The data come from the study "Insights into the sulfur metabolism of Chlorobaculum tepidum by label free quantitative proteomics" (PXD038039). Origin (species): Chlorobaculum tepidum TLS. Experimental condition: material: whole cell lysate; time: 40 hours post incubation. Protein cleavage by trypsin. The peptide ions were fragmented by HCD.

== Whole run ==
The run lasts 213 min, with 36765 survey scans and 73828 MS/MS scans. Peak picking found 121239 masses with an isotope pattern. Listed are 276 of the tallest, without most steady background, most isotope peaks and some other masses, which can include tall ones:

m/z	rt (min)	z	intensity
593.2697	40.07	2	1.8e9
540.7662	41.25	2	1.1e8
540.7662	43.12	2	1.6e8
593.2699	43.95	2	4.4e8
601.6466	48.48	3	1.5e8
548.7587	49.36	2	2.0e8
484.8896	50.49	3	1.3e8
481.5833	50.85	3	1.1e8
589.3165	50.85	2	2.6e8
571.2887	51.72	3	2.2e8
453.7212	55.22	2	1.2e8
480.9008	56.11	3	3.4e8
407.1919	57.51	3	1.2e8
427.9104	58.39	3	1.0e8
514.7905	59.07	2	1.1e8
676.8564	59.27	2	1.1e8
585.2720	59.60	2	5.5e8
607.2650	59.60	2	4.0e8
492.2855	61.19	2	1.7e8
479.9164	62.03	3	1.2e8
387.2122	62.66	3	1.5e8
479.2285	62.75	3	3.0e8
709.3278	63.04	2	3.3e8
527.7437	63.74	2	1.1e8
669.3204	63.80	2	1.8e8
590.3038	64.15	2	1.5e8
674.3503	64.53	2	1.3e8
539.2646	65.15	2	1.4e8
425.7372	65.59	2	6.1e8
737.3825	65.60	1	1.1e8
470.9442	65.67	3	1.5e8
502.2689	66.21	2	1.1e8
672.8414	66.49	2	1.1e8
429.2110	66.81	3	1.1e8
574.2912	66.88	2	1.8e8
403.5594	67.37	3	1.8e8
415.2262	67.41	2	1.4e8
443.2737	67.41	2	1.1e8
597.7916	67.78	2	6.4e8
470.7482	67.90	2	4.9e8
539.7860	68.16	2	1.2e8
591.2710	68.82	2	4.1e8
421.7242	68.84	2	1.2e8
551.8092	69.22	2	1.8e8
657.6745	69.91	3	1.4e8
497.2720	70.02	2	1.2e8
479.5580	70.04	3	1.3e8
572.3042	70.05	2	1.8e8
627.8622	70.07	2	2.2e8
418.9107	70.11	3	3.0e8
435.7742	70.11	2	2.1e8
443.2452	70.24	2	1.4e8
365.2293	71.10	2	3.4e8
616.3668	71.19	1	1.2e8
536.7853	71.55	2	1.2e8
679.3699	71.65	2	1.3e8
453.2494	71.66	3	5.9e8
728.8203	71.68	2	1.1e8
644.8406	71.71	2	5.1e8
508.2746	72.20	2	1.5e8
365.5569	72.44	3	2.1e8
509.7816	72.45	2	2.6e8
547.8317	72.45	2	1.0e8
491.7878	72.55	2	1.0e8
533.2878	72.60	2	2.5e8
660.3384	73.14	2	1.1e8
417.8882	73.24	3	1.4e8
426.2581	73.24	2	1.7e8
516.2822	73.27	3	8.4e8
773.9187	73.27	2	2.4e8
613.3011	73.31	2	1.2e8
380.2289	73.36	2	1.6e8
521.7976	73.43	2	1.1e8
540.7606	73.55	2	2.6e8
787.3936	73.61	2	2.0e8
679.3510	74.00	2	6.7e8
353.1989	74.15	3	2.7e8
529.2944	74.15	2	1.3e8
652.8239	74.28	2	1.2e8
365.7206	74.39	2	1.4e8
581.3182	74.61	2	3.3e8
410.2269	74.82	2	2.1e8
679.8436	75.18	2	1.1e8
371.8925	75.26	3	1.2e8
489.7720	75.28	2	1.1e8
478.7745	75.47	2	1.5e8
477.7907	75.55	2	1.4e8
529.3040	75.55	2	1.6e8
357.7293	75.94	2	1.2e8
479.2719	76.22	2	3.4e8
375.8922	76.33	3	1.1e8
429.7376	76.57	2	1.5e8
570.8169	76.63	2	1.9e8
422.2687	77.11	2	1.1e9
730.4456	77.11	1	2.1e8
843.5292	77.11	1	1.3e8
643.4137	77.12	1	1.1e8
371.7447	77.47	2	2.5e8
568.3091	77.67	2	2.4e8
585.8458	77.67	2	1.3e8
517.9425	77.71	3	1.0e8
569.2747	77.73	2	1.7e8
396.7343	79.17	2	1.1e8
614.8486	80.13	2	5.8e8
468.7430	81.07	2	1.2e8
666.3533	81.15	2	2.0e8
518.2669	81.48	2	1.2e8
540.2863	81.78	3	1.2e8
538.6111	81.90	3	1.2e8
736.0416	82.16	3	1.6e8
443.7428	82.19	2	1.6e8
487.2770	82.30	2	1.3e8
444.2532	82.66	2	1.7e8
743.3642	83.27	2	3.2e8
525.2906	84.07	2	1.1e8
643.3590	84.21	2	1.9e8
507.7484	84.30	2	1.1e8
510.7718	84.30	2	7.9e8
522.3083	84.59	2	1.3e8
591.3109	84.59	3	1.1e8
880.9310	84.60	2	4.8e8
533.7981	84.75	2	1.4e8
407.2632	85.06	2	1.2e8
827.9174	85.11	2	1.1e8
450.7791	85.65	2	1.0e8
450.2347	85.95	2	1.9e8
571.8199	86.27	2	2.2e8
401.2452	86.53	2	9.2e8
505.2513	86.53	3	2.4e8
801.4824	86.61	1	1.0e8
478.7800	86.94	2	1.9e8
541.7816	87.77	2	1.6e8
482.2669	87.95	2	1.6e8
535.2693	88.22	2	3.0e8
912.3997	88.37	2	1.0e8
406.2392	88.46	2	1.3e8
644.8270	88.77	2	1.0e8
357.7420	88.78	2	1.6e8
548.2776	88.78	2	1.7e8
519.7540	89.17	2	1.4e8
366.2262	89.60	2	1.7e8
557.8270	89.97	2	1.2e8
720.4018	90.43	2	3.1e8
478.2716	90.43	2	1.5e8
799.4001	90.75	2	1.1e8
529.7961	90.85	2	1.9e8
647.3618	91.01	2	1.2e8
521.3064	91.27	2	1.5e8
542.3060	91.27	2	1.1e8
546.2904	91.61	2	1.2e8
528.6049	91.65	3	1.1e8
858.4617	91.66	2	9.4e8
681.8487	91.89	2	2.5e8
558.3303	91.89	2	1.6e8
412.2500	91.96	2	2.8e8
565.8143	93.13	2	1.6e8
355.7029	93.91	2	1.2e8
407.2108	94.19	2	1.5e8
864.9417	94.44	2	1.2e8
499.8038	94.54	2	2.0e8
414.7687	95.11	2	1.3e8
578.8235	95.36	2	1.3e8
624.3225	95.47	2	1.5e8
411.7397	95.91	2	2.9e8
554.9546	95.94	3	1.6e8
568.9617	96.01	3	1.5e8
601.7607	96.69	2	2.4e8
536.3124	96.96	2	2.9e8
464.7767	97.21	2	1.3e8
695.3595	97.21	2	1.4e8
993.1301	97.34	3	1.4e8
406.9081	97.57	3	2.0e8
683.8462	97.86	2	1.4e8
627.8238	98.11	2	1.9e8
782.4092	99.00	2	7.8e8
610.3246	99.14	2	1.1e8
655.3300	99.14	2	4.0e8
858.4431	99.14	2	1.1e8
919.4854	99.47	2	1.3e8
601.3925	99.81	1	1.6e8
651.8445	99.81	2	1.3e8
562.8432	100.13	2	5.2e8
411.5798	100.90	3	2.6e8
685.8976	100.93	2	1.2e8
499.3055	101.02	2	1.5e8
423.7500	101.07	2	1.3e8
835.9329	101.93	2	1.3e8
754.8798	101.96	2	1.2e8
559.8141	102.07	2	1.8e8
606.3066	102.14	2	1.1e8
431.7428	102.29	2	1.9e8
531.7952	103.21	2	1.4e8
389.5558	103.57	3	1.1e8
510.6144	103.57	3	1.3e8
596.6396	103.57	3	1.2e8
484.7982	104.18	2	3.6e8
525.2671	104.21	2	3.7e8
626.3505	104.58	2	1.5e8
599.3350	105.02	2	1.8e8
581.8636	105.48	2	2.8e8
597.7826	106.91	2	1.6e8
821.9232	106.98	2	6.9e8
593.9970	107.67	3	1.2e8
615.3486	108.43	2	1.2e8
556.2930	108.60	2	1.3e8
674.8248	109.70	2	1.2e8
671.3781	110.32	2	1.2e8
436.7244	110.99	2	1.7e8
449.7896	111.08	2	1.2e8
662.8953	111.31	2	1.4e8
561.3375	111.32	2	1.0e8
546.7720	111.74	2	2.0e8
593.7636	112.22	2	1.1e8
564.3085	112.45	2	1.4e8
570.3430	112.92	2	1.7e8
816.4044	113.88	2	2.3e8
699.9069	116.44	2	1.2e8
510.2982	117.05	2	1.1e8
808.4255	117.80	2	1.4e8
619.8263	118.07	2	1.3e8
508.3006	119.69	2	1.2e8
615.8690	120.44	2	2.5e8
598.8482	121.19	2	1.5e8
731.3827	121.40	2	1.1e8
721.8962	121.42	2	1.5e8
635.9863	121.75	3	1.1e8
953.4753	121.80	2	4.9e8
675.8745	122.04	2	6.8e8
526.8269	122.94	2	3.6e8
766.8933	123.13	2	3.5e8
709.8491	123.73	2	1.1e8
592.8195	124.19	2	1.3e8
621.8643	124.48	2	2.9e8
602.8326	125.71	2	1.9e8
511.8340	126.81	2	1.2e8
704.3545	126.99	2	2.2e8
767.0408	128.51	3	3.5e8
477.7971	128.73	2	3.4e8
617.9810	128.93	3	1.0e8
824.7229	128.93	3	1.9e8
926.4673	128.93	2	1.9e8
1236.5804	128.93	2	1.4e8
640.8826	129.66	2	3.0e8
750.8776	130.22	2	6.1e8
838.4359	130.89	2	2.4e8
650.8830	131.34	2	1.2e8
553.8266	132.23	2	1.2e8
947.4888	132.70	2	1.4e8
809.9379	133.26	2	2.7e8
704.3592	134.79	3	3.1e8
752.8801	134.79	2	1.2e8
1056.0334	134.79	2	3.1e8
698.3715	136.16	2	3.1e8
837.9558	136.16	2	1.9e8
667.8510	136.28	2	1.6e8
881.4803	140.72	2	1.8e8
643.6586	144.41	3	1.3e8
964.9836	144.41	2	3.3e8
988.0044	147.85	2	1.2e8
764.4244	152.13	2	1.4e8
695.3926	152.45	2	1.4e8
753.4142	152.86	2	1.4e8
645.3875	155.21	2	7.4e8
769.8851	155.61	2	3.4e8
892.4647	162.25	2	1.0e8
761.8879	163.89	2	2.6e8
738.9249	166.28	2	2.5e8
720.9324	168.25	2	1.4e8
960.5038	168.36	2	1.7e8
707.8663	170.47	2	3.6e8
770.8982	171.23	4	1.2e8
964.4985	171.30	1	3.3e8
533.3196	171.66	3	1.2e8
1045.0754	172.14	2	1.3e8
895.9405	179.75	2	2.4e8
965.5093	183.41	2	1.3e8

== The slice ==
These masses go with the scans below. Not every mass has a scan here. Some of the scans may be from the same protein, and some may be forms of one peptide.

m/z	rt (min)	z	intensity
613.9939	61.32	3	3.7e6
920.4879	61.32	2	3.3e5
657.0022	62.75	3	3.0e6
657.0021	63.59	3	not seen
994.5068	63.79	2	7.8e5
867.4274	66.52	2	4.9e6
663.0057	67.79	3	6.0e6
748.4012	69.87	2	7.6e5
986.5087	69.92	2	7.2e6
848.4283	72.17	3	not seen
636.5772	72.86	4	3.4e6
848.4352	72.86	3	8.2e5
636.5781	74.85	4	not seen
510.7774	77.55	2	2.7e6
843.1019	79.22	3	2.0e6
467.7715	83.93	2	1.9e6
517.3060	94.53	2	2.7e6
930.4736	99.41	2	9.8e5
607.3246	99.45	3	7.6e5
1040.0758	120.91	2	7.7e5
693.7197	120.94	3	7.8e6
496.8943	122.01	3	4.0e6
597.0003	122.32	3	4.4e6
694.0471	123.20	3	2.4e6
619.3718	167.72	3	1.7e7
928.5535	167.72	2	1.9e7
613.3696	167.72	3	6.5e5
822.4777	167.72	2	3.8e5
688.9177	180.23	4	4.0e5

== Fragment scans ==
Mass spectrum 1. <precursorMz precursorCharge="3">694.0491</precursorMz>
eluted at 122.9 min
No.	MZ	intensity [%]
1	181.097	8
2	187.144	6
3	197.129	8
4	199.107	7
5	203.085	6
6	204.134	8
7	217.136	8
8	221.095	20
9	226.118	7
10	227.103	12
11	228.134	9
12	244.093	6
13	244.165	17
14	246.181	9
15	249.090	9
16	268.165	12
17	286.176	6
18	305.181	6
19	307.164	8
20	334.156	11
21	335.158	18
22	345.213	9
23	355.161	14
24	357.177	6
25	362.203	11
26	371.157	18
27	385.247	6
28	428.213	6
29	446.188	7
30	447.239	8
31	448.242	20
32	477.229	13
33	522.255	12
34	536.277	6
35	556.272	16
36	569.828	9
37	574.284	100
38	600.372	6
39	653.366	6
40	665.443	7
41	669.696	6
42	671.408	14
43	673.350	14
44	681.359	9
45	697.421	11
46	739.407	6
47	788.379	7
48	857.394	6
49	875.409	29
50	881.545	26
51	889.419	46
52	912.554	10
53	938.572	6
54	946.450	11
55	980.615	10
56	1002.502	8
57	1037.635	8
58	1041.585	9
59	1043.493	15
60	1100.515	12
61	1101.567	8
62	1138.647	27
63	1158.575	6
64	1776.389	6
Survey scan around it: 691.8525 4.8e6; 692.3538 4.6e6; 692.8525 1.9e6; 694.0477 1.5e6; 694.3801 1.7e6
Best candidate: IKIVNELAVGPASDVPN(deam)GTGK [99%]
Protein: Cytochrome b6-f complex iron-sulfur subunit (petC, Q9F722)
Interpreted peaks: [(204.134, "y(2)"), (226.118, "internal GPA"), (228.134, "internal AVG"), (305.181, "y(3)"), (357.177, "internal NEL"), (362.203, "y(4)"), (371.157, "internal PASD"), (428.213, "internal NELA"), (477.229, "y(5)"), (522.255, "y(11)^2"), (556.272, "y(6)-H2O"), (574.284, "y(6)"), (673.350, "y(7)"), (697.421, "b(6)"), (788.379, "y(8)"), (857.394, "y(9)-H2O"), (875.409, "y(9)"), (881.545, "b(8)"), (946.450, "y(10)"), (980.615, "b(9)"), (1037.635, "b(10)"), (1043.493, "y(11)"), (1100.515, "y(12)")]

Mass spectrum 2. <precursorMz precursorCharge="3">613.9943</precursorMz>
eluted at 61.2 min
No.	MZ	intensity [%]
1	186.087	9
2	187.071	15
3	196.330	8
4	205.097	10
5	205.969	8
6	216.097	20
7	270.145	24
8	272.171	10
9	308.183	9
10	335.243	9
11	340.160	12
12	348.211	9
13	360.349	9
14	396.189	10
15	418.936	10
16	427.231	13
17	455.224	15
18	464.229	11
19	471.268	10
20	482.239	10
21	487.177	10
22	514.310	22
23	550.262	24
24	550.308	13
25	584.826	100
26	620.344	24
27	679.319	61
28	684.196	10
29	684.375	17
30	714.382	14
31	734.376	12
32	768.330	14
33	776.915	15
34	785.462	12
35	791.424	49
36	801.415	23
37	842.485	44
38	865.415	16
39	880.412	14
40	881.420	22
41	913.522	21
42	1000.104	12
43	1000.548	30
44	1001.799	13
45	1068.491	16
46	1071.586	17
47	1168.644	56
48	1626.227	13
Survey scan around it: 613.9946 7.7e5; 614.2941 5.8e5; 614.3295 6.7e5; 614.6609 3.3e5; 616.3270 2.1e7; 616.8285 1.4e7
Best candidate: SSLGQGAAPASAGAVTGGKPR [99%]
Protein: Cytochrome b6-f complex iron-sulfur subunit (petC, Q9F722)
Interpreted peaks: [(186.087, "internal GQ"), (216.097, "internal SAG"), (270.145, "b(3)-H2O"), (272.171, "y(2)"), (308.183, "y(6)^2"), (455.224, "b(5)-H2O"), (514.310, "y(5)"), (584.826, "y(13)^2"), (620.344, "y(14)^2"), (684.375, "y(16)^2"), (776.915, "y(18)^2"), (785.462, "y(8)"), (842.485, "y(9)"), (913.522, "y(10)"), (1000.548, "y(11)"), (1071.586, "y(12)"), (1168.644, "y(13)")]

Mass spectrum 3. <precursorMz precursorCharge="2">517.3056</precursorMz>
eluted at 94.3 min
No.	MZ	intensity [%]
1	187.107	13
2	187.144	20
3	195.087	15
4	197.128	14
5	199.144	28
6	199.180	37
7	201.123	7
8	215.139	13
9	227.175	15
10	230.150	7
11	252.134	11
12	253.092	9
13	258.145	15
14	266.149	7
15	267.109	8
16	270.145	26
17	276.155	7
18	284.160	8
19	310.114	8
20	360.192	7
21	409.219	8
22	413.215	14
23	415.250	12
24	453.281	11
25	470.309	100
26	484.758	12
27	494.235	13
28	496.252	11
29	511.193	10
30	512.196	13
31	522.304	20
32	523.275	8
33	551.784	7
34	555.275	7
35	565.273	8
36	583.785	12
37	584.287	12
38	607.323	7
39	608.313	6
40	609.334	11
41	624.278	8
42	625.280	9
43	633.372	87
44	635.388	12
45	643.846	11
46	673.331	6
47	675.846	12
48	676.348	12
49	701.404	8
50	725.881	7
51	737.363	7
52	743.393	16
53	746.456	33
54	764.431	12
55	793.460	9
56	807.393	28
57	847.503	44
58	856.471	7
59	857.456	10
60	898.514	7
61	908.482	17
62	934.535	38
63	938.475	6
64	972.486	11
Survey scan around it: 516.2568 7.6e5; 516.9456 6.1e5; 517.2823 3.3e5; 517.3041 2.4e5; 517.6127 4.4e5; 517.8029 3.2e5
Best candidate: VSTLYPVVR [99%]
Protein: Cytochrome b6-f complex iron-sulfur subunit (petC, Q9F722)
Interpreted peaks: [(187.107, "b(2)"), (270.145, "b(3)-H2O"), (360.192, "internal YPV"), (415.250, "y(7)-H2O^2"), (453.281, "y(4)-NH3"), (470.309, "y(4)"), (633.372, "y(5)"), (746.456, "y(6)"), (847.503, "y(7)"), (934.535, "y(8)")]

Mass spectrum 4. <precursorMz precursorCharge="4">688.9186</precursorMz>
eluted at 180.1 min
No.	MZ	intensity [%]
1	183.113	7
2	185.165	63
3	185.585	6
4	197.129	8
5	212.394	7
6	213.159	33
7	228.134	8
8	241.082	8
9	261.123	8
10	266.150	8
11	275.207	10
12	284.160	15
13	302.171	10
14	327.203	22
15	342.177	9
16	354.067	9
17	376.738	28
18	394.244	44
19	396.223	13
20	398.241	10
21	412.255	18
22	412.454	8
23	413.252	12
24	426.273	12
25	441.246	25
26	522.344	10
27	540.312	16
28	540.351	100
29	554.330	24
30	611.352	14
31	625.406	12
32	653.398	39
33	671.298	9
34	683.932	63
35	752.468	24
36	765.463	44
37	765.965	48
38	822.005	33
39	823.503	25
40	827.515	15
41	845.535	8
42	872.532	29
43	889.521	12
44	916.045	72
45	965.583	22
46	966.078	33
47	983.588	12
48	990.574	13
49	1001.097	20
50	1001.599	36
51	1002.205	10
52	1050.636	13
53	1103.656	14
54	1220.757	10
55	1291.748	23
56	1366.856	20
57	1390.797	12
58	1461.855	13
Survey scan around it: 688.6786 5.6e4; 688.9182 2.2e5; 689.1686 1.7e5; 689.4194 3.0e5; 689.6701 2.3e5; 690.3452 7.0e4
Best candidate: IVGGVGAVVAVSTLYPVVRYIVPPAKK [99%]
Protein: Cytochrome b6-f complex iron-sulfur subunit (petC, Q9F722)
Interpreted peaks: [(185.165, "a(2)"), (197.129, "internal PV"), (213.159, "b(2)"), (228.134, "internal VGA"), (261.123, "internal YP"), (266.150, "internal PPA"), (275.207, "y(2)"), (284.160, "internal STL-H2O"), (302.171, "internal STL"), (327.203, "b(4)"), (394.244, "internal PPAK"), (426.273, "b(5)"), (540.351, "y(5)"), (554.330, "b(7)"), (625.406, "a(8)"), (653.398, "b(8)"), (683.932, "y(12)^2"), (752.468, "b(9)"), (765.463, "y(13)^2"), (765.965, "y(13)^2 13C"), (822.005, "y(14)^2"), (823.503, "b(10)"), (872.532, "y(15)^2"), (916.045, "y(16)^2"), (965.583, "y(17)^2"), (966.078, "y(17)^2 13C"), (1050.636, "y(19)^2"), (1366.856, "y(12)")]

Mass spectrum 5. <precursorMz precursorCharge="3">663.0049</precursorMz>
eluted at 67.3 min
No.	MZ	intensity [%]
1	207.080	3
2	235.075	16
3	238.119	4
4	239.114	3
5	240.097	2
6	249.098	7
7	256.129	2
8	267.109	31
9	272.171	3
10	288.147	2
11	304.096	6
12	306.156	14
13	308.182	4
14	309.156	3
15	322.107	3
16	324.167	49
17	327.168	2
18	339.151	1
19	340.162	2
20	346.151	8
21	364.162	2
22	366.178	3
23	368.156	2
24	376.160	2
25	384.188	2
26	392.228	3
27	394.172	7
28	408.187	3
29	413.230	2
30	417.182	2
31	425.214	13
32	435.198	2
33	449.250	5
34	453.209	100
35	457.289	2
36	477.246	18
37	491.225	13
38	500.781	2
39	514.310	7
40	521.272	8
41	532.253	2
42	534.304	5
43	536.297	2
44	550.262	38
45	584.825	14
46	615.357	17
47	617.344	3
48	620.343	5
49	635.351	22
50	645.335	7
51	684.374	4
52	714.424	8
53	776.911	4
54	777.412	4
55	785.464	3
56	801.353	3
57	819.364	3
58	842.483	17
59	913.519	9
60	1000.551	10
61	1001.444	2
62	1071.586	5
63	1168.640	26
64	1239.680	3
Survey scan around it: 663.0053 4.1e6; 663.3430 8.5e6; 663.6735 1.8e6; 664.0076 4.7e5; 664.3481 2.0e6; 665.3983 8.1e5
Against scan 2, the neutral mass is about 147.03 Da heavier. Shared peaks include that scan's y(10), y(11), y(12), y(13), y(13)^2, y(14)^2, y(16)^2 and y(18)^2.
Best candidate: M(ox)SSLGQGAAPASAGAVTGGKPR [99%]
Protein: Cytochrome b6-f complex iron-sulfur subunit (petC, Q9F722)
Interpreted peaks: [(207.080, "a(2)"), (235.075, "b(2)"), (238.119, "internal PAS-H2O"), (256.129, "internal PAS"), (272.171, "y(2)"), (304.096, "b(3)-H2O"), (308.182, "y(6)^2"), (322.107, "b(3)"), (327.168, "internal APAS"), (384.188, "internal PASAG"), (413.230, "y(9)-NH3^2"), (417.182, "b(4)-H2O"), (457.289, "y(4)"), (500.781, "y(11)^2"), (514.310, "y(5)"), (536.297, "y(12)^2"), (584.825, "y(13)^2"), (615.357, "y(6)"), (620.343, "y(14)^2"), (684.374, "y(16)^2"), (714.424, "y(7)"), (776.911, "y(18)^2"), (777.412, "y(18)^2 13C"), (785.464, "y(8)"), (801.353, "b(9)-H2O"), (819.364, "b(9)"), (842.483, "y(9)"), (913.519, "y(10)"), (1000.551, "y(11)"), (1071.586, "y(12)"), (1168.640, "y(13)"), (1239.680, "y(14)")]

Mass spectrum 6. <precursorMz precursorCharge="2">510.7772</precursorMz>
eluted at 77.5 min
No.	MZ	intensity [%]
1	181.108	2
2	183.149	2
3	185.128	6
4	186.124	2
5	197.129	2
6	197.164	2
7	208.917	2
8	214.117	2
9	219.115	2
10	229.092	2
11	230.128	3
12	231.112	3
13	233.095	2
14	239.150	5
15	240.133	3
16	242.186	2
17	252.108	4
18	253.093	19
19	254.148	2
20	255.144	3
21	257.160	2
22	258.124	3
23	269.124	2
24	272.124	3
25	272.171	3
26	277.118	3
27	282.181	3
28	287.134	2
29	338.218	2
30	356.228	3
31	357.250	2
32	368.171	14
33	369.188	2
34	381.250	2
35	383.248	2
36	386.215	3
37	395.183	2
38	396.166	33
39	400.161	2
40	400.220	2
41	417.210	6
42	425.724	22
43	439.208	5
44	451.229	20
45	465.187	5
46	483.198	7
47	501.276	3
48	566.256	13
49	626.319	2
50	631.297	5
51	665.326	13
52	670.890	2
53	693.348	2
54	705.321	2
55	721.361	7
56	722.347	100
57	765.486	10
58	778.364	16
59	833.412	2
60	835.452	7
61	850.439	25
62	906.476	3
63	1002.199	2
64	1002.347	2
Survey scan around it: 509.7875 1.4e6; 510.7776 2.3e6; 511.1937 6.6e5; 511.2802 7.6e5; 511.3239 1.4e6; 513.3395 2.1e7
Best candidate: GLKGVDFER [99%]
Protein: Cytochrome b6-f complex iron-sulfur subunit (petC, Q9F722)
Interpreted peaks: [(186.124, "internal KG"), (242.186, "internal LK"), (272.124, "internal GVD"), (277.118, "internal FE"), (282.181, "b(3)-NH3"), (287.134, "y(2)-NH3"), (338.218, "b(4)-H2O"), (356.228, "b(4)"), (400.220, "internal KGVD"), (417.210, "y(7)-NH3^2"), (425.724, "y(7)^2"), (451.229, "y(3)"), (566.256, "y(4)"), (665.326, "y(5)"), (705.321, "y(6)-NH3"), (722.347, "y(6)"), (833.412, "y(7)-NH3"), (850.439, "y(7)")]

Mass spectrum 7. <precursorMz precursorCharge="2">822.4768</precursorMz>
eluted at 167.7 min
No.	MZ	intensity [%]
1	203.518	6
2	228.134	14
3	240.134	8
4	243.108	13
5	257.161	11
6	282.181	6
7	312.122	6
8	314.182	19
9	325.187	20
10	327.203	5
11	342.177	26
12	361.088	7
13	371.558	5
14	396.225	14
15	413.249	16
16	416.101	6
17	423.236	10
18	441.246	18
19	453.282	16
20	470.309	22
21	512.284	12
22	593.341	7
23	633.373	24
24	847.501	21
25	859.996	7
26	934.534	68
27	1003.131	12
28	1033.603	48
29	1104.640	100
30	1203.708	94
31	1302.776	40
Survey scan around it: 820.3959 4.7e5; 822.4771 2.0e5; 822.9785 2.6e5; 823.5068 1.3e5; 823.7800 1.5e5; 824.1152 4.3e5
Compared with scan 3, this peptide measures about 610.34 Da heavier. Recurring here: that scan's y(4), y(5), y(7) and y(8).
Best candidate: GGVGAVVAVSTLYPVVR [99%]
Protein: Cytochrome b6-f complex iron-sulfur subunit (petC, Q9F722)
Interpreted peaks: [(228.134, "internal VGA"), (257.161, "y(2)-NH3"), (314.182, "a(5)"), (327.203, "internal VGAV"), (342.177, "b(5)"), (413.249, "a(6)"), (423.236, "b(6)-H2O"), (441.246, "b(6)"), (453.282, "y(4)-NH3"), (470.309, "y(4)"), (593.341, "b(8)-H2O"), (633.373, "y(5)"), (847.501, "y(7)"), (934.534, "y(8)"), (1033.603, "y(9)"), (1104.640, "y(10)"), (1203.708, "y(11)"), (1302.776, "y(12)")]

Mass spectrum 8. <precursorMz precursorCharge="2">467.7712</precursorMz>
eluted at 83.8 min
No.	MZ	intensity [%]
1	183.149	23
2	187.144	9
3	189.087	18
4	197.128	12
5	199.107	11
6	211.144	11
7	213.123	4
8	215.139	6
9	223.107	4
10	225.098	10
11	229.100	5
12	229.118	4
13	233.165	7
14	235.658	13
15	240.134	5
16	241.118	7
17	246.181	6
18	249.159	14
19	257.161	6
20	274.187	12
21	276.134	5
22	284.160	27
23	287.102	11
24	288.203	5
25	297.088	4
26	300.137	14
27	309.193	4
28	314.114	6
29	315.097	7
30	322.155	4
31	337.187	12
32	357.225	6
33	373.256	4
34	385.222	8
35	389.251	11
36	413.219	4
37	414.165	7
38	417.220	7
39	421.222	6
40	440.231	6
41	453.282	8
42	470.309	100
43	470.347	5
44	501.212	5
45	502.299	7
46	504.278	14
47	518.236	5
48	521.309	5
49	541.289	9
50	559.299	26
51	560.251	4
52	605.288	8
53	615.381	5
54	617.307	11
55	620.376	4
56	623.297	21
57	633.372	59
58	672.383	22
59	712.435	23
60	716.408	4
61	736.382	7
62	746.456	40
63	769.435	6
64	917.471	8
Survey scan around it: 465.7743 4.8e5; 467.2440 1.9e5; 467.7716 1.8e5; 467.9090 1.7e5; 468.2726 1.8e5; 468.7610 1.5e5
Against scan 3, this peptide measures about 99.07 Da lighter. The peaks in common include scan 3's y(4), y(5) and y(6).
Best candidate: STLYPVVR [99%]
Protein: Cytochrome b6-f complex iron-sulfur subunit (petC, Q9F722)
Interpreted peaks: [(189.087, "b(2)"), (235.658, "y(4)^2"), (257.161, "y(2)-NH3"), (274.187, "y(2)"), (284.160, "b(3)-H2O"), (373.256, "y(3)"), (453.282, "y(4)-NH3"), (470.309, "y(4)"), (633.372, "y(5)"), (746.456, "y(6)")]

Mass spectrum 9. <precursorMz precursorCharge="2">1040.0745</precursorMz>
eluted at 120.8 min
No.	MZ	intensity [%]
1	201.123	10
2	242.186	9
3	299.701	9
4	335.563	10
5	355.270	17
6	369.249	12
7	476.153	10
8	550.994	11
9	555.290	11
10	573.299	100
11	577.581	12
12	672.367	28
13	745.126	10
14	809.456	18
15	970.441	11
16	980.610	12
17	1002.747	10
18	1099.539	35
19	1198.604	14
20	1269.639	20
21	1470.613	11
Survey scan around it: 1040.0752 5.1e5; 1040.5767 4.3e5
Against scan 1, the neutral mass is about 0.99 Da lighter. Recurring here: that scan's b(9). Moved by the same mass: that scan's y(6) to 573.299, y(7) to 672.367, y(12) to 1099.539.
Best candidate: IKIVNELAVGPASDVPNGTGK [90%]
Protein: Cytochrome b6-f complex iron-sulfur subunit (petC, Q9F722)
Interpreted peaks: [(242.186, "b(2)"), (355.270, "b(3)"), (555.290, "y(6)-H2O"), (573.299, "y(6)"), (672.367, "y(7)"), (980.610, "b(9)"), (1099.539, "y(12)"), (1198.604, "y(13)"), (1269.639, "y(14)")]

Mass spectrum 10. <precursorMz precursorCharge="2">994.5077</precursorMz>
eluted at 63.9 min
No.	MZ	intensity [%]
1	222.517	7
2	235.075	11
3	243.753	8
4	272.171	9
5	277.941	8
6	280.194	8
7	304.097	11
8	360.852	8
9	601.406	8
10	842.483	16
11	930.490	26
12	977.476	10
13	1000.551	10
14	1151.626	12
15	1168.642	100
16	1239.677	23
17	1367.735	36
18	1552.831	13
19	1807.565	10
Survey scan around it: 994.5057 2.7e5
Best candidate: M(ox)SSLGQGAAPASAGAVTGGKPR picked at isotope +1 [90%]
Protein: Cytochrome b6-f complex iron-sulfur subunit (petC, Q9F722)
Interpreted peaks: [(235.075, "b(2)"), (272.171, "y(2)"), (304.097, "b(3)-H2O"), (842.483, "y(9)"), (1000.551, "y(11)"), (1168.642, "y(13)"), (1239.677, "y(14)"), (1367.735, "y(16)")]

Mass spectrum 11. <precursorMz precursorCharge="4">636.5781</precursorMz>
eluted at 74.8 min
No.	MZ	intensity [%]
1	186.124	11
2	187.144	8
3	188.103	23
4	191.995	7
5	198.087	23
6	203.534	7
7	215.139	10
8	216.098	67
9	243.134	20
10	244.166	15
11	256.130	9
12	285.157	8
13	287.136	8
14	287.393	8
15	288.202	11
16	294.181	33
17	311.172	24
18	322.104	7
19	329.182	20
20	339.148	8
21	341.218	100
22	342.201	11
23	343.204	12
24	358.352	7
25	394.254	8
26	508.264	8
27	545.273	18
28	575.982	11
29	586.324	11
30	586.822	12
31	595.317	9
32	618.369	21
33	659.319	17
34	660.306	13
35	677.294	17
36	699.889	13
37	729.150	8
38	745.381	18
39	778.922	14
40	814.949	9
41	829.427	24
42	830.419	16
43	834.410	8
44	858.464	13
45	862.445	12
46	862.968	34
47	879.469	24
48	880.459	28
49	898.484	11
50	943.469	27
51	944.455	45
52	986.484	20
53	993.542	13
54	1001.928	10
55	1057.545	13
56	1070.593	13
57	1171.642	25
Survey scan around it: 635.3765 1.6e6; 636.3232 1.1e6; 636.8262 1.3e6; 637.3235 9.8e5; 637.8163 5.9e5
Against scan 5, the neutral mass is about 556.29 Da heavier. The peaks in common include scan 5's b(3). Moved by the same mass, divided by the ion's charge: that scan's y(5) to 1070.593 (y(10) here), y(6) to 1171.642 (y(11) here), y(6)^2 to 586.324 (y(11)^2 here), y(11)^2 to 778.922 (y(16)^2 here), y(13)^2 to 862.968 (y(18)^2 here).
Best candidate: M(ox)SSLGQGAAPASAGAVTGGKPREEGLK [90%]
Protein: Cytochrome b6-f complex iron-sulfur subunit (petC, Q9F722)
Interpreted peaks: [(322.104, "b(3)"), (586.324, "y(11)^2"), (586.822, "y(11)^2 13C"), (677.294, "b(7)"), (699.889, "y(14)^2"), (778.922, "y(16)^2"), (862.968, "y(18)^2"), (898.484, "y(19)^2"), (1070.593, "y(10)"), (1171.642, "y(11)")]
Further peaks fit a co-eluting peptide: NTINGLNGM(ox)PPK, 2+, precursor 636.32. Ions: b(2) 216.098, y(2) 244.166, b(3) 329.182, y(3) 341.218, y(5) 545.273, y(6) 659.319, y(8) 829.427, y(9) 943.469

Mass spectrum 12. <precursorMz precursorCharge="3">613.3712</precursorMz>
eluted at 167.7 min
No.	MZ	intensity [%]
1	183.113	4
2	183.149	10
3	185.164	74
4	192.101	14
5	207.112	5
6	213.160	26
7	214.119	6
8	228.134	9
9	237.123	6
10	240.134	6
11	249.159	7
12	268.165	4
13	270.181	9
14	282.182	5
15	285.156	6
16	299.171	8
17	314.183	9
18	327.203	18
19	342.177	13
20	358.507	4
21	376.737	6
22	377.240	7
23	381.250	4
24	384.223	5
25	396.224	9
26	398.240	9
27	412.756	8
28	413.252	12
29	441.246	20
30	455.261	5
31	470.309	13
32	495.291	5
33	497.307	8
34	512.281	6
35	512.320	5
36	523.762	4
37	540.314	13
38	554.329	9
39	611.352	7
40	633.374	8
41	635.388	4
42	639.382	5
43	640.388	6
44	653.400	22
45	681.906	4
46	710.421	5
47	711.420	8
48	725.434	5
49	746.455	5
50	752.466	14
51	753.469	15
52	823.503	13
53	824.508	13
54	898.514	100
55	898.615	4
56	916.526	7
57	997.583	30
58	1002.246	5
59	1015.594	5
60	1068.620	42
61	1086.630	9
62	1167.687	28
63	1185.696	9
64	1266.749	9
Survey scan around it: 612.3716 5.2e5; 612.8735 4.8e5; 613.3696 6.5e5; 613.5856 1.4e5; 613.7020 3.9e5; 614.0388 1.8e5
Against scan 3, this peptide measures about 804.50 Da heavier. Shared peaks include scan 3's y(4), y(5) and y(6).
Best candidate: IVGGVGAVVAVST(-h2o)LYPVVR [55%]; or IVGGVGAVVAVS(-h2o)TLYPVVR [30%]
Protein: Cytochrome b6-f complex iron-sulfur subunit (petC, Q9F722)
Interpreted peaks under the best match: [(185.164, "a(2)"), (213.160, "b(2)"), (214.119, "internal VGG"), (228.134, "internal VGA"), (270.181, "b(3)"), (285.156, "internal GVGA"), (327.203, "b(4)"), (470.309, "y(4)"), (554.329, "b(7)"), (633.374, "y(5)"), (635.388, "b(8)-H2O"), (653.400, "b(8)"), (746.455, "y(6)"), (752.466, "b(9)"), (823.503, "b(10)"), (824.508, "b(10) 13C"), (898.514, "y(8)-H2O"), (916.526, "y(8)"), (997.583, "y(9)-H2O"), (1015.594, "y(9)"), (1068.620, "y(10)-H2O"), (1086.630, "y(10)"), (1167.687, "y(11)-H2O"), (1185.696, "y(11)"), (1266.749, "y(12)-H2O")]

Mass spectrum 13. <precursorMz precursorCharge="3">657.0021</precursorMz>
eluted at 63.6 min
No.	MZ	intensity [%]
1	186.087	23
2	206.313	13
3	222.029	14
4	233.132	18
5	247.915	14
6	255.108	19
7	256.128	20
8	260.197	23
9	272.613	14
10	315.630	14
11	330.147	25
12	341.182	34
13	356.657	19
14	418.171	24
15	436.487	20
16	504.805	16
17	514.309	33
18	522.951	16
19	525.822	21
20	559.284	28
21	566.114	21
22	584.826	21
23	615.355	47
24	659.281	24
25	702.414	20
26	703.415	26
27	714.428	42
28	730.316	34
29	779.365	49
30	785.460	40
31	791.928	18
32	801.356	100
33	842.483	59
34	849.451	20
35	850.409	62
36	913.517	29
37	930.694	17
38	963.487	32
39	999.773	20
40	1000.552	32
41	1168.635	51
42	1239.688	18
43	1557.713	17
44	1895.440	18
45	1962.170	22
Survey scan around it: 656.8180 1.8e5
Best candidate: M(ox)S(-h2o)SLGQGAAPASAGAVTGGKPR [20%]; or M(ox)SS(-h2o)LGQGAAPASAGAVTGGKPR [20%]; or anything else [60%]
Protein: Cytochrome b6-f complex iron-sulfur subunit (petC, Q9F722), if the peptide is right
Interpreted peaks under the best match: [(186.087, "internal GQ"), (256.128, "internal PAS"), (514.309, "y(5)"), (584.826, "y(13)^2"), (615.355, "y(6)"), (659.281, "b(7)"), (714.428, "y(7)"), (730.316, "b(8)"), (785.460, "y(8)"), (801.356, "b(9)"), (842.483, "y(9)"), (913.517, "y(10)"), (1000.552, "y(11)"), (1168.635, "y(13)"), (1239.688, "y(14)")]

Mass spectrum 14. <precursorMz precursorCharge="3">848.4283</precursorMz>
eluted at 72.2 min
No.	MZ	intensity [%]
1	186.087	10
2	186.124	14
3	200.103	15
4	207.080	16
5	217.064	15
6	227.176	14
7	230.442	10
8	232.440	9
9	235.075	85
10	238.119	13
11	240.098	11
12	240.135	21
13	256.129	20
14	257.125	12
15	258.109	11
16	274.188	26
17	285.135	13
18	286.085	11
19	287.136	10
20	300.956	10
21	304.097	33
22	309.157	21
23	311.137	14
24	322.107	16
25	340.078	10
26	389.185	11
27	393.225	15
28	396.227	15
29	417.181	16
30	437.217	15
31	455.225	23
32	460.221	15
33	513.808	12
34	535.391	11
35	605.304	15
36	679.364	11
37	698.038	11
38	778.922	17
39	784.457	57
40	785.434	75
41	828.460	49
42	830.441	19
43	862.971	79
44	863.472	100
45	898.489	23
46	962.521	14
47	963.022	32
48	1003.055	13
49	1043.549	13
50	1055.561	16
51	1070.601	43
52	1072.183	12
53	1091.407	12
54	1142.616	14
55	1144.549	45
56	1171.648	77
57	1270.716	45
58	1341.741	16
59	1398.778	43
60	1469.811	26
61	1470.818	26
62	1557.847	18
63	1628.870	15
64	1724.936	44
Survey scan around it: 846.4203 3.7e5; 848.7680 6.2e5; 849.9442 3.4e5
Same neutral mass as scan 11, at another charge, but 3 min earlier. Shared peaks include scan 11's b(3), y(10), y(11), y(16)^2, y(18)^2 and y(19)^2.
Best candidate: M(ox)SSLGQGAAPASAGAVTGGKPREEGLK [90%]
Protein: Cytochrome b6-f complex iron-sulfur subunit (petC, Q9F722)
Interpreted peaks: [(186.087, "internal GQ"), (186.124, "internal GK"), (200.103, "internal GAA"), (207.080, "a(2)"), (217.064, "b(2)-H2O"), (235.075, "b(2)"), (238.119, "internal PAS-H2O"), (240.135, "internal AAP"), (256.129, "internal PAS"), (257.125, "internal QGA"), (258.109, "b(3)-CH4SO"), (287.136, "internal ASAG"), (304.097, "b(3)-H2O"), (322.107, "b(3)"), (417.181, "b(4)-H2O"), (455.225, "internal PASAGA"), (778.922, "y(16)^2"), (828.460, "y(7)"), (862.971, "y(18)^2"), (863.472, "y(18)^2 13C"), (898.489, "y(19)^2"), (962.521, "y(21)^2"), (963.022, "y(21)^2 13C"), (1070.601, "y(10)"), (1171.648, "y(11)"), (1270.716, "y(12)"), (1341.741, "y(13)"), (1398.778, "y(14)"), (1469.811, "y(15)"), (1470.818, "y(15) 13C"), (1724.936, "y(18)")]

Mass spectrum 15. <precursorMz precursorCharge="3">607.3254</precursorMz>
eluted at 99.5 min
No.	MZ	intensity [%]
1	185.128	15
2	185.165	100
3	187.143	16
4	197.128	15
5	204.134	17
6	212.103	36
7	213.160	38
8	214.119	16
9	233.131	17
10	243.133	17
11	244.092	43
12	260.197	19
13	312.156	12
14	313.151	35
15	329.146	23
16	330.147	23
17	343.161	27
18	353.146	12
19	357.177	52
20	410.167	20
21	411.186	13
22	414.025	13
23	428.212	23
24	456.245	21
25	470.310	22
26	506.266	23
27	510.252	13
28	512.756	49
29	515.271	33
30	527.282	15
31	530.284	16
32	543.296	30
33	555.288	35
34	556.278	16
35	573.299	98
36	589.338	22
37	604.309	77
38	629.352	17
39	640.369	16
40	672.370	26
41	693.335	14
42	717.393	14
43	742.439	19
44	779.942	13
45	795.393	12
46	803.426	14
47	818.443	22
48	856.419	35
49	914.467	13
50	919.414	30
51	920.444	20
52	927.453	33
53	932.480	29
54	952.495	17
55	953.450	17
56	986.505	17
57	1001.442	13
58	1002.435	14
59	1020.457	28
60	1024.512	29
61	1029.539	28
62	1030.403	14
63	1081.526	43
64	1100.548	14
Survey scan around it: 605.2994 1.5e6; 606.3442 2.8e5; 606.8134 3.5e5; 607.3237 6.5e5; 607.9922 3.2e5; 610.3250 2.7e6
Best candidate: IVNELAVGPASD(-h2o)VPNGTGK [55%]; or IVNELAVGPAS(-h2o)DVPNGTGK [35%]
Protein: Cytochrome b6-f complex iron-sulfur subunit (petC, Q9F722)
Interpreted peaks under the best match: [(185.165, "a(2)"), (204.134, "y(2)"), (213.160, "b(2)"), (313.151, "internal GPAS"), (343.161, "internal VNE"), (353.146, "internal PASD(-h2o)"), (357.177, "internal NEL"), (428.212, "internal NELA"), (456.245, "b(4)"), (512.756, "y(11)^2"), (555.288, "y(6)-H2O"), (556.278, "y(6)-NH3"), (573.299, "y(6)"), (640.369, "b(6)"), (672.370, "y(7)"), (795.393, "y(17)-H2O^2"), (856.419, "y(9)"), (927.453, "y(10)"), (1024.512, "y(11)"), (1081.526, "y(12)")]

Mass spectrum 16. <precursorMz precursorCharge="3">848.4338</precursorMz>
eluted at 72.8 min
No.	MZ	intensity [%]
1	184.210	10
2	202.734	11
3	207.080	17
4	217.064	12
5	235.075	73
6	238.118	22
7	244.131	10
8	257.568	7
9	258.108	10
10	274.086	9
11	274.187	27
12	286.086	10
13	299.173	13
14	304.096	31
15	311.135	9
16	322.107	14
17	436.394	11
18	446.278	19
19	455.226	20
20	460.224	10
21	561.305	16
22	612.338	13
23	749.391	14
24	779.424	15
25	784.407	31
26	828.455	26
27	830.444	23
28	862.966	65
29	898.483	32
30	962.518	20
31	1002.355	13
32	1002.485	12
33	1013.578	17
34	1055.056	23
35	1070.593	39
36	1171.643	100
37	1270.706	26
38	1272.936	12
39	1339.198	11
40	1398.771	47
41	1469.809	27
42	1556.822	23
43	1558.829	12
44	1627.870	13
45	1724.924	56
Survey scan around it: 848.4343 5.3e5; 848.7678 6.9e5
Same neutral mass as scan 11, in a different charge state, but 2 min earlier. Shared peaks include that scan's b(3), y(10), y(11), y(18)^2 and y(19)^2.
Best candidate: M(ox)SSLGQGAAPASAGAVTGGKPREEGLK [99%]
Protein: Cytochrome b6-f complex iron-sulfur subunit (petC, Q9F722)
Interpreted peaks: [(207.080, "a(2)"), (217.064, "b(2)-H2O"), (235.075, "b(2)"), (258.108, "b(3)-CH4SO"), (299.173, "internal LGQ"), (304.096, "b(3)-H2O"), (322.107, "b(3)"), (455.226, "internal PASAGA"), (828.455, "y(7)"), (862.966, "y(18)^2"), (898.483, "y(19)^2"), (962.518, "y(21)^2"), (1013.578, "y(9)"), (1055.056, "y(23)^2"), (1070.593, "y(10)"), (1171.643, "y(11)"), (1270.706, "y(12)"), (1398.771, "y(14)"), (1469.809, "y(15)"), (1556.822, "y(16)"), (1627.870, "y(17)"), (1724.924, "y(18)")]

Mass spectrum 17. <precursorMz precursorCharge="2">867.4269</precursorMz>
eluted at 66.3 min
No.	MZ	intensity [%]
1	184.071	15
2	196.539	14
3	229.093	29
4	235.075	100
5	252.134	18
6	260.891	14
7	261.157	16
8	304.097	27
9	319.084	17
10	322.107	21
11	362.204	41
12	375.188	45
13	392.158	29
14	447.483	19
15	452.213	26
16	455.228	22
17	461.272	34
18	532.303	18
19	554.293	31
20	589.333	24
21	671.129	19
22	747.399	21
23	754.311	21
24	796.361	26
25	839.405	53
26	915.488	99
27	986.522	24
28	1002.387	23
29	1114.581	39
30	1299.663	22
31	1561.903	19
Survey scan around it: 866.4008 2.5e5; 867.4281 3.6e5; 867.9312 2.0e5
Compared with scan 5, the neutral mass is about 253.15 Da lighter. The peaks in common include that scan's b(2) and b(3). Moved by the same mass: scan 5's y(5) to 261.157 (y(3) here), y(6) to 362.204 (y(4) here), y(7) to 461.272 (y(5) here), y(8) to 532.303 (y(6) here), y(9) to 589.333 (y(7) here).
Best candidate: M(ox)SSLGQGAAPASAGAVTGGK [99%]
Protein: Cytochrome b6-f complex iron-sulfur subunit (petC, Q9F722)
Interpreted peaks: [(235.075, "b(2)"), (261.157, "y(3)"), (304.097, "b(3)-H2O"), (322.107, "b(3)"), (362.204, "y(4)"), (455.228, "internal PASAGA"), (461.272, "y(5)"), (532.303, "y(6)"), (589.333, "y(7)"), (747.399, "y(9)"), (915.488, "y(11)"), (986.522, "y(12)"), (1114.581, "y(14)"), (1299.663, "y(16)")]

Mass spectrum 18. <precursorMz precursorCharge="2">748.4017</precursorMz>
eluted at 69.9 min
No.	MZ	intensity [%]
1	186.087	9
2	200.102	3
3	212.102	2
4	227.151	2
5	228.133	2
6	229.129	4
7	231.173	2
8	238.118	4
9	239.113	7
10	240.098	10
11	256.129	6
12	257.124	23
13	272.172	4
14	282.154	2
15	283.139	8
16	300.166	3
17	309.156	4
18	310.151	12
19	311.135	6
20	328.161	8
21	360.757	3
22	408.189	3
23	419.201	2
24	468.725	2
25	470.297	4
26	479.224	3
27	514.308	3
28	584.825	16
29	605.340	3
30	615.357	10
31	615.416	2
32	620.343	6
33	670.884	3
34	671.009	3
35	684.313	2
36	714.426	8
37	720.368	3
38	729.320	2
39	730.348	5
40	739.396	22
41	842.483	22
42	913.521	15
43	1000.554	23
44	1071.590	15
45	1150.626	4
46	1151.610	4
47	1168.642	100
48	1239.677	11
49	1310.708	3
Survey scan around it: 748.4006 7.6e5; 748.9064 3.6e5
Relative to scan 2, this peptide measures about 344.17 Da lighter. Shared peaks include scan 2's y(5), y(9), y(10), y(11), y(12), y(13), y(13)^2 and y(14)^2.
Best candidate: QGAAPASAGAVTGGKPR [99%]
Protein: Cytochrome b6-f complex iron-sulfur subunit (petC, Q9F722)
Interpreted peaks: [(186.087, "b(2)"), (200.102, "internal GAA"), (228.133, "internal GAV"), (229.129, "a(3)"), (238.118, "internal PAS-H2O"), (239.113, "b(3)-H2O"), (240.098, "b(3)-NH3"), (256.129, "internal PAS"), (257.124, "b(3)"), (272.172, "y(2)"), (300.166, "a(4)"), (310.151, "b(4)-H2O"), (311.135, "b(4)-NH3"), (328.161, "b(4)"), (408.189, "b(5)-NH3"), (479.224, "b(6)-NH3"), (514.308, "y(5)"), (584.825, "y(13)^2"), (615.357, "y(6)"), (620.343, "y(14)^2"), (714.426, "y(7)"), (739.396, "parent-H2O^2"), (842.483, "y(9)"), (913.521, "y(10)"), (1000.554, "y(11)"), (1071.590, "y(12)"), (1150.626, "y(13)-H2O"), (1151.610, "y(13)-NH3"), (1168.642, "y(13)"), (1239.677, "y(14)"), (1310.708, "y(15)")]

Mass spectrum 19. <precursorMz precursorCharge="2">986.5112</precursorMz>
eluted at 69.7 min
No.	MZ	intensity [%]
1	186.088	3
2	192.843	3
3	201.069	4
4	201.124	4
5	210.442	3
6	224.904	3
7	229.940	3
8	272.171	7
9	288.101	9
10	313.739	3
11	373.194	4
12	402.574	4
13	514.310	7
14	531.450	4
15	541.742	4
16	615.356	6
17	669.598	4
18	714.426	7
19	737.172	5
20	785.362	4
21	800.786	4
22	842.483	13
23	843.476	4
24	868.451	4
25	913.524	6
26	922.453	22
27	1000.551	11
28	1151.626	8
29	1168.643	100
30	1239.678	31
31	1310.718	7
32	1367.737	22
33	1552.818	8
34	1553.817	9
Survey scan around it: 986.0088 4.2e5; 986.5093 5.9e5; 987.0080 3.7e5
Best candidate: MSSLGQGAAPASAGAVTGGKPR picked at isotope +1 [99%]
Protein: Cytochrome b6-f complex iron-sulfur subunit (petC, Q9F722)
Interpreted peaks: [(186.088, "internal GQ"), (201.069, "b(2)-H2O"), (201.124, "internal SL"), (272.171, "y(2)"), (288.101, "b(3)-H2O"), (514.310, "y(5)"), (615.356, "y(6)"), (714.426, "y(7)"), (785.362, "b(9)-H2O"), (842.483, "y(9)"), (868.451, "y(20)-NH3^2"), (913.524, "y(10)"), (1000.551, "y(11)"), (1151.626, "y(13)-NH3"), (1168.643, "y(13)"), (1239.678, "y(14)"), (1310.718, "y(15)"), (1367.737, "y(16)"), (1552.818, "y(18)"), (1553.817, "y(18) 13C")]

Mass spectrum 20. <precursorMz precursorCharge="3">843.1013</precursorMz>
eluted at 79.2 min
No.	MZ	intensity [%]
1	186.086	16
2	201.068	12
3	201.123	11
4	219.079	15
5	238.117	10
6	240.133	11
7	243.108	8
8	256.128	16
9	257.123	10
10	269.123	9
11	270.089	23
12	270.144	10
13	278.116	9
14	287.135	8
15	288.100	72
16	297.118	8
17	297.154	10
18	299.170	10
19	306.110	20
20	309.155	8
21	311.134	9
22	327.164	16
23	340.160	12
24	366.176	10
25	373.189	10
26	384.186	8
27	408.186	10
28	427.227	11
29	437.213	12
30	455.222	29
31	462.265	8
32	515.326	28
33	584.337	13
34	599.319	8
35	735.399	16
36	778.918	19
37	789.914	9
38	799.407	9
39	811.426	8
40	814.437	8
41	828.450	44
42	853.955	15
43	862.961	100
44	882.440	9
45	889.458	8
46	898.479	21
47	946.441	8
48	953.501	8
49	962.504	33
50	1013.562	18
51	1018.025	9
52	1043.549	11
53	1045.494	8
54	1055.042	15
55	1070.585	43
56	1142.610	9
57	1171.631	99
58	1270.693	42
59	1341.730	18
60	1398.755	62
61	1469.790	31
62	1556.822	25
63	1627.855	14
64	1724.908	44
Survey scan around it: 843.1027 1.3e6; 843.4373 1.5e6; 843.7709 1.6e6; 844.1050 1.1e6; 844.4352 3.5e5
Compared with scan 14, this peptide measures about 15.98 Da lighter. The peaks in common include scan 14's y(13), y(14), y(15), y(16)^2, y(18), y(18)^2, y(19)^2 and y(21)^2.
Best candidate: MSSLGQGAAPASAGAVTGGKPREEGLK [99%]
Protein: Cytochrome b6-f complex iron-sulfur subunit (petC, Q9F722)
Interpreted peaks: [(186.086, "internal GQ"), (201.068, "b(2)-H2O"), (201.123, "internal SL"), (219.079, "b(2)"), (238.117, "internal PAS-H2O"), (240.133, "internal AAP"), (243.108, "internal GQG"), (256.128, "internal PAS"), (257.123, "internal QGA"), (278.116, "a(3)"), (288.100, "b(3)-H2O"), (297.154, "internal GAAP"), (299.170, "internal LGQ"), (306.110, "b(3)"), (327.164, "internal APAS"), (384.186, "internal PASAG"), (455.222, "internal PASAGA"), (735.399, "y(15)^2"), (778.918, "y(16)^2"), (811.426, "y(7)-NH3"), (814.437, "y(17)^2"), (828.450, "y(7)"), (853.955, "y(18)-H2O^2"), (862.961, "y(18)^2"), (898.479, "y(19)^2"), (953.501, "y(21)-H2O^2"), (962.504, "y(21)^2"), (1013.562, "y(9)"), (1018.025, "y(22)-NH3^2"), (1055.042, "y(23)^2"), (1070.585, "y(10)"), (1171.631, "y(11)"), (1270.693, "y(12)"), (1341.730, "y(13)"), (1398.755, "y(14)"), (1469.790, "y(15)"), (1556.822, "y(16)"), (1627.855, "y(17)"), (1724.908, "y(18)")]

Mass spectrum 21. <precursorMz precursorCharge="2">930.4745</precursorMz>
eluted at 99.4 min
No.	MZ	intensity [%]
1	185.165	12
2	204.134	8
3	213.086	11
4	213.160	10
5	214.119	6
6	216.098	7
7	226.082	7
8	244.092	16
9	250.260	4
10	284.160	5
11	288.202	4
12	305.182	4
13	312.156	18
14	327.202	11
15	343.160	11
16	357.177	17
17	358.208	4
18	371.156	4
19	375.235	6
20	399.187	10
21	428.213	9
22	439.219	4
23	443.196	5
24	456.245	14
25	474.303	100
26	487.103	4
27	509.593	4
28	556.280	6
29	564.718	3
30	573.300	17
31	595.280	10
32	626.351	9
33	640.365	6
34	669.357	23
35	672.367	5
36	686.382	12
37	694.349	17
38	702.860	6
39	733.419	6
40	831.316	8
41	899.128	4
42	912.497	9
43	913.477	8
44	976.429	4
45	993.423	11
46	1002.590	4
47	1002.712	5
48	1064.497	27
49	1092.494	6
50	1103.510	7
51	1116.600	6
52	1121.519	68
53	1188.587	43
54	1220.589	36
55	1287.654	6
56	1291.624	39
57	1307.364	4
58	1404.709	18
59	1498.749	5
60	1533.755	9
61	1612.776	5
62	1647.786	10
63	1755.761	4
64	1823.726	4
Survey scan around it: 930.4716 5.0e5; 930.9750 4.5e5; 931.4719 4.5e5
Best candidate: IVNELAVGPASDVPNGTGK plus a sodium ion in place of a proton (+21.982 Da), site not determined [90%]
Protein: Cytochrome b6-f complex iron-sulfur subunit (petC, Q9F722)
Interpreted peaks: [(185.165, "a(2)"), (204.134, "y(2)"), (213.160, "b(2)"), (214.119, "internal VN"), (216.098, "internal GTG"), (226.082, "internal NE-H2O"), (244.092, "internal NE"), (305.182, "y(3)"), (327.202, "b(3)"), (343.160, "internal VNE"), (357.177, "internal NEL"), (428.213, "internal NELA"), (439.219, "b(4)-NH3"), (456.245, "b(4)"), (573.300, "y(6)"), (640.365, "b(6)"), (672.367, "y(7)"), (694.349, "y(15)-NH3^2"), (702.860, "y(15)^2"), (1064.497, "y(11)"), (1103.510, "y(12)-H2O"), (1121.519, "y(12)"), (1188.587, "b(12)"), (1220.589, "y(13)"), (1287.654, "b(13)"), (1291.624, "y(14)"), (1404.709, "y(15)"), (1498.749, "b(15)"), (1533.755, "y(16)"), (1647.786, "y(17)")]

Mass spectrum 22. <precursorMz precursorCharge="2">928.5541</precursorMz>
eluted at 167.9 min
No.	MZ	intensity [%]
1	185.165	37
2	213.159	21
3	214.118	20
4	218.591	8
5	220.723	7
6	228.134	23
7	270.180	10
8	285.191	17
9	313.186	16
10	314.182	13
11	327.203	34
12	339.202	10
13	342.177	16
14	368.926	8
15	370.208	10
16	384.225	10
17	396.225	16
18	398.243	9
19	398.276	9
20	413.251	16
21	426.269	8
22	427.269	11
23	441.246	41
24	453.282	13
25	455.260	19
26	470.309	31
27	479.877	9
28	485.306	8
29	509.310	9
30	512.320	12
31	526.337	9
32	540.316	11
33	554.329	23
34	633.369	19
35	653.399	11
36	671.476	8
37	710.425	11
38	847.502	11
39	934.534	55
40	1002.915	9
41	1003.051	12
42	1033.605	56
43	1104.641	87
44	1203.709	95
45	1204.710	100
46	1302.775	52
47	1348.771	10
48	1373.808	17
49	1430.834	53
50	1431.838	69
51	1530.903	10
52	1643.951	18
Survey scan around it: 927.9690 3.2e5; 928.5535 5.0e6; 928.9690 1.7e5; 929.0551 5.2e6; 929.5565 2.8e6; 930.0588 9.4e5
Compared with scan 7, this peptide measures about 212.15 Da heavier. The two peak together, so the shorter may have broken off the longer in the ion source. Recurring here: that scan's y(4), y(5), y(7), y(8), y(9), y(10), y(11) and y(12). Moved by the same mass: that scan's b(5) to 554.329 (b(7) here), b(6) to 653.399 (b(8) here).
Best candidate: IVGGVGAVVAVSTLYPVVR [99%]
Protein: Cytochrome b6-f complex iron-sulfur subunit (petC, Q9F722)
Interpreted peaks: [(185.165, "a(2)"), (213.159, "b(2)"), (214.118, "internal VGG"), (228.134, "internal VGA"), (270.180, "b(3)"), (313.186, "internal VGGV"), (327.203, "b(4)"), (398.276, "a(5)"), (426.269, "b(5)"), (453.282, "y(4)-NH3"), (470.309, "y(4)"), (526.337, "a(7)"), (554.329, "b(7)"), (633.369, "y(5)"), (653.399, "b(8)"), (847.502, "y(7)"), (934.534, "y(8)"), (1033.605, "y(9)"), (1104.641, "y(10)"), (1203.709, "y(11)"), (1204.710, "y(11) 13C"), (1302.775, "y(12)"), (1373.808, "y(13)"), (1430.834, "y(14)"), (1431.838, "y(14) 13C"), (1643.951, "y(17)")]

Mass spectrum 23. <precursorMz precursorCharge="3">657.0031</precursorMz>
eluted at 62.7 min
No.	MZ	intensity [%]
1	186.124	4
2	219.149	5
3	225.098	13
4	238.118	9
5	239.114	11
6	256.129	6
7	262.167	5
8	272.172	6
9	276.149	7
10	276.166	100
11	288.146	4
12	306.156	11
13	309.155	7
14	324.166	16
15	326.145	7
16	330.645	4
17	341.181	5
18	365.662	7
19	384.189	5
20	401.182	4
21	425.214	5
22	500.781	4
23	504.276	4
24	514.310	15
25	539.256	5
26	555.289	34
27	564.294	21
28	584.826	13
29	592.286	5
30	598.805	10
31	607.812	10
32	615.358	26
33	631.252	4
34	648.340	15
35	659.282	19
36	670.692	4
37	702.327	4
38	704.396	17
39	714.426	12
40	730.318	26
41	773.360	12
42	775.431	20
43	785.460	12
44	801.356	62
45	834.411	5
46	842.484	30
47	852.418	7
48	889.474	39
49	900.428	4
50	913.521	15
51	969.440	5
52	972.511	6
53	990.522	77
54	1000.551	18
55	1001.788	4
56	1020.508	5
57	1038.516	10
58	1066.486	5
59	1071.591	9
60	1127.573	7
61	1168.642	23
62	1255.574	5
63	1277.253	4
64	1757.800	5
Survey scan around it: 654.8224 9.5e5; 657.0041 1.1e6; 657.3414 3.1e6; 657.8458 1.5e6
Best candidate: M(ox)S(-h2o)SLGQGAAPASAGAVTGGKPR [40%]; or M(ox)SS(-h2o)LGQGAAPASAGAVTGGKPR [40%]; or anything else [20%]
Protein: Cytochrome b6-f complex iron-sulfur subunit (petC, Q9F722)
Interpreted peaks under the best match: [(238.118, "internal PAS-H2O"), (256.129, "internal PAS"), (272.172, "y(2)"), (384.189, "internal PASAG"), (500.781, "y(11)^2"), (514.310, "y(5)"), (584.826, "y(13)^2"), (615.358, "y(6)"), (659.282, "b(7)"), (702.327, "a(8)"), (714.426, "y(7)"), (730.318, "b(8)"), (773.360, "a(9)"), (785.460, "y(8)"), (801.356, "b(9)"), (834.411, "b(10)-CH4SO"), (842.484, "y(9)"), (913.521, "y(10)"), (969.440, "b(11)"), (1000.551, "y(11)"), (1071.591, "y(12)"), (1168.642, "y(13)"), (1255.574, "b(15)")]

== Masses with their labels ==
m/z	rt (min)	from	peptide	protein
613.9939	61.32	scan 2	SSLGQGAAPASAGAVTGGKPR	petC
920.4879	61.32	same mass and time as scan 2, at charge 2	SSLGQGAAPASAGAVTGGKPR	petC
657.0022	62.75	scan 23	M(ox)S(-h2o)SLGQGAAPASAGAVTGGKPR (site uncertain)	petC
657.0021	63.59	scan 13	M(ox)S(-h2o)SLGQGAAPASAGAVTGGKPR (only a guess)	petC, if the peptide is right
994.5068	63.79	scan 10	M(ox)SSLGQGAAPASAGAVTGGKPR picked at isotope +1	petC
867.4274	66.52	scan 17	M(ox)SSLGQGAAPASAGAVTGGK	petC
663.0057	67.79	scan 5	M(ox)SSLGQGAAPASAGAVTGGKPR	petC
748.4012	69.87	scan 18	QGAAPASAGAVTGGKPR	petC
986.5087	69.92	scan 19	MSSLGQGAAPASAGAVTGGKPR picked at isotope +1	petC
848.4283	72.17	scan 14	M(ox)SSLGQGAAPASAGAVTGGKPREEGLK	petC
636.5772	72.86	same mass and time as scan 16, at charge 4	M(ox)SSLGQGAAPASAGAVTGGKPREEGLK	petC
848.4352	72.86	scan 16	M(ox)SSLGQGAAPASAGAVTGGKPREEGLK	petC
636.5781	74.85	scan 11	M(ox)SSLGQGAAPASAGAVTGGKPREEGLK	petC
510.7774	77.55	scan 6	GLKGVDFER	petC
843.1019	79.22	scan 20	MSSLGQGAAPASAGAVTGGKPREEGLK	petC
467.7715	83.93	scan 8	STLYPVVR	petC
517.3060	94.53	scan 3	VSTLYPVVR	petC
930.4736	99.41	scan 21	IVNELAVGPASDVPNGTGK, carrying a sodium ion in place of a proton (+21.982 Da) at an undetermined site	petC
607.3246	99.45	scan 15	IVNELAVGPASD(-h2o)VPNGTGK (site uncertain)	petC
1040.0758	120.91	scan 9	IKIVNELAVGPASDVPNGTGK	petC
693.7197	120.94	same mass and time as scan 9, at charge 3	IKIVNELAVGPASDVPNGTGK	petC
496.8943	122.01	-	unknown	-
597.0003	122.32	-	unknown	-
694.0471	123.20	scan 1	IKIVNELAVGPASDVPN(deam)GTGK	petC
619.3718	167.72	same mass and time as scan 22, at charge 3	IVGGVGAVVAVSTLYPVVR	petC
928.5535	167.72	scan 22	IVGGVGAVVAVSTLYPVVR	petC
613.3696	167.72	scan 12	IVGGVGAVVAVST(-h2o)LYPVVR (site uncertain)	petC
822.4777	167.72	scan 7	GGVGAVVAVSTLYPVVR	petC
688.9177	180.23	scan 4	IVGGVGAVVAVSTLYPVVRYIVPPAKK	petC

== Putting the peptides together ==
- Scans 1, 2, 3, 4, 5, 6, 7, 8, 9, 10, 11, 12, 14, 15, 16, 17, 18, 19, 20, 21, 22 and 23: 13 peptides of Cytochrome b6-f complex iron-sulfur subunit (petC, Q9F722). These scans cover residues 13-45 and 52-99 of its 181 residues. Scan 13 may belong here too.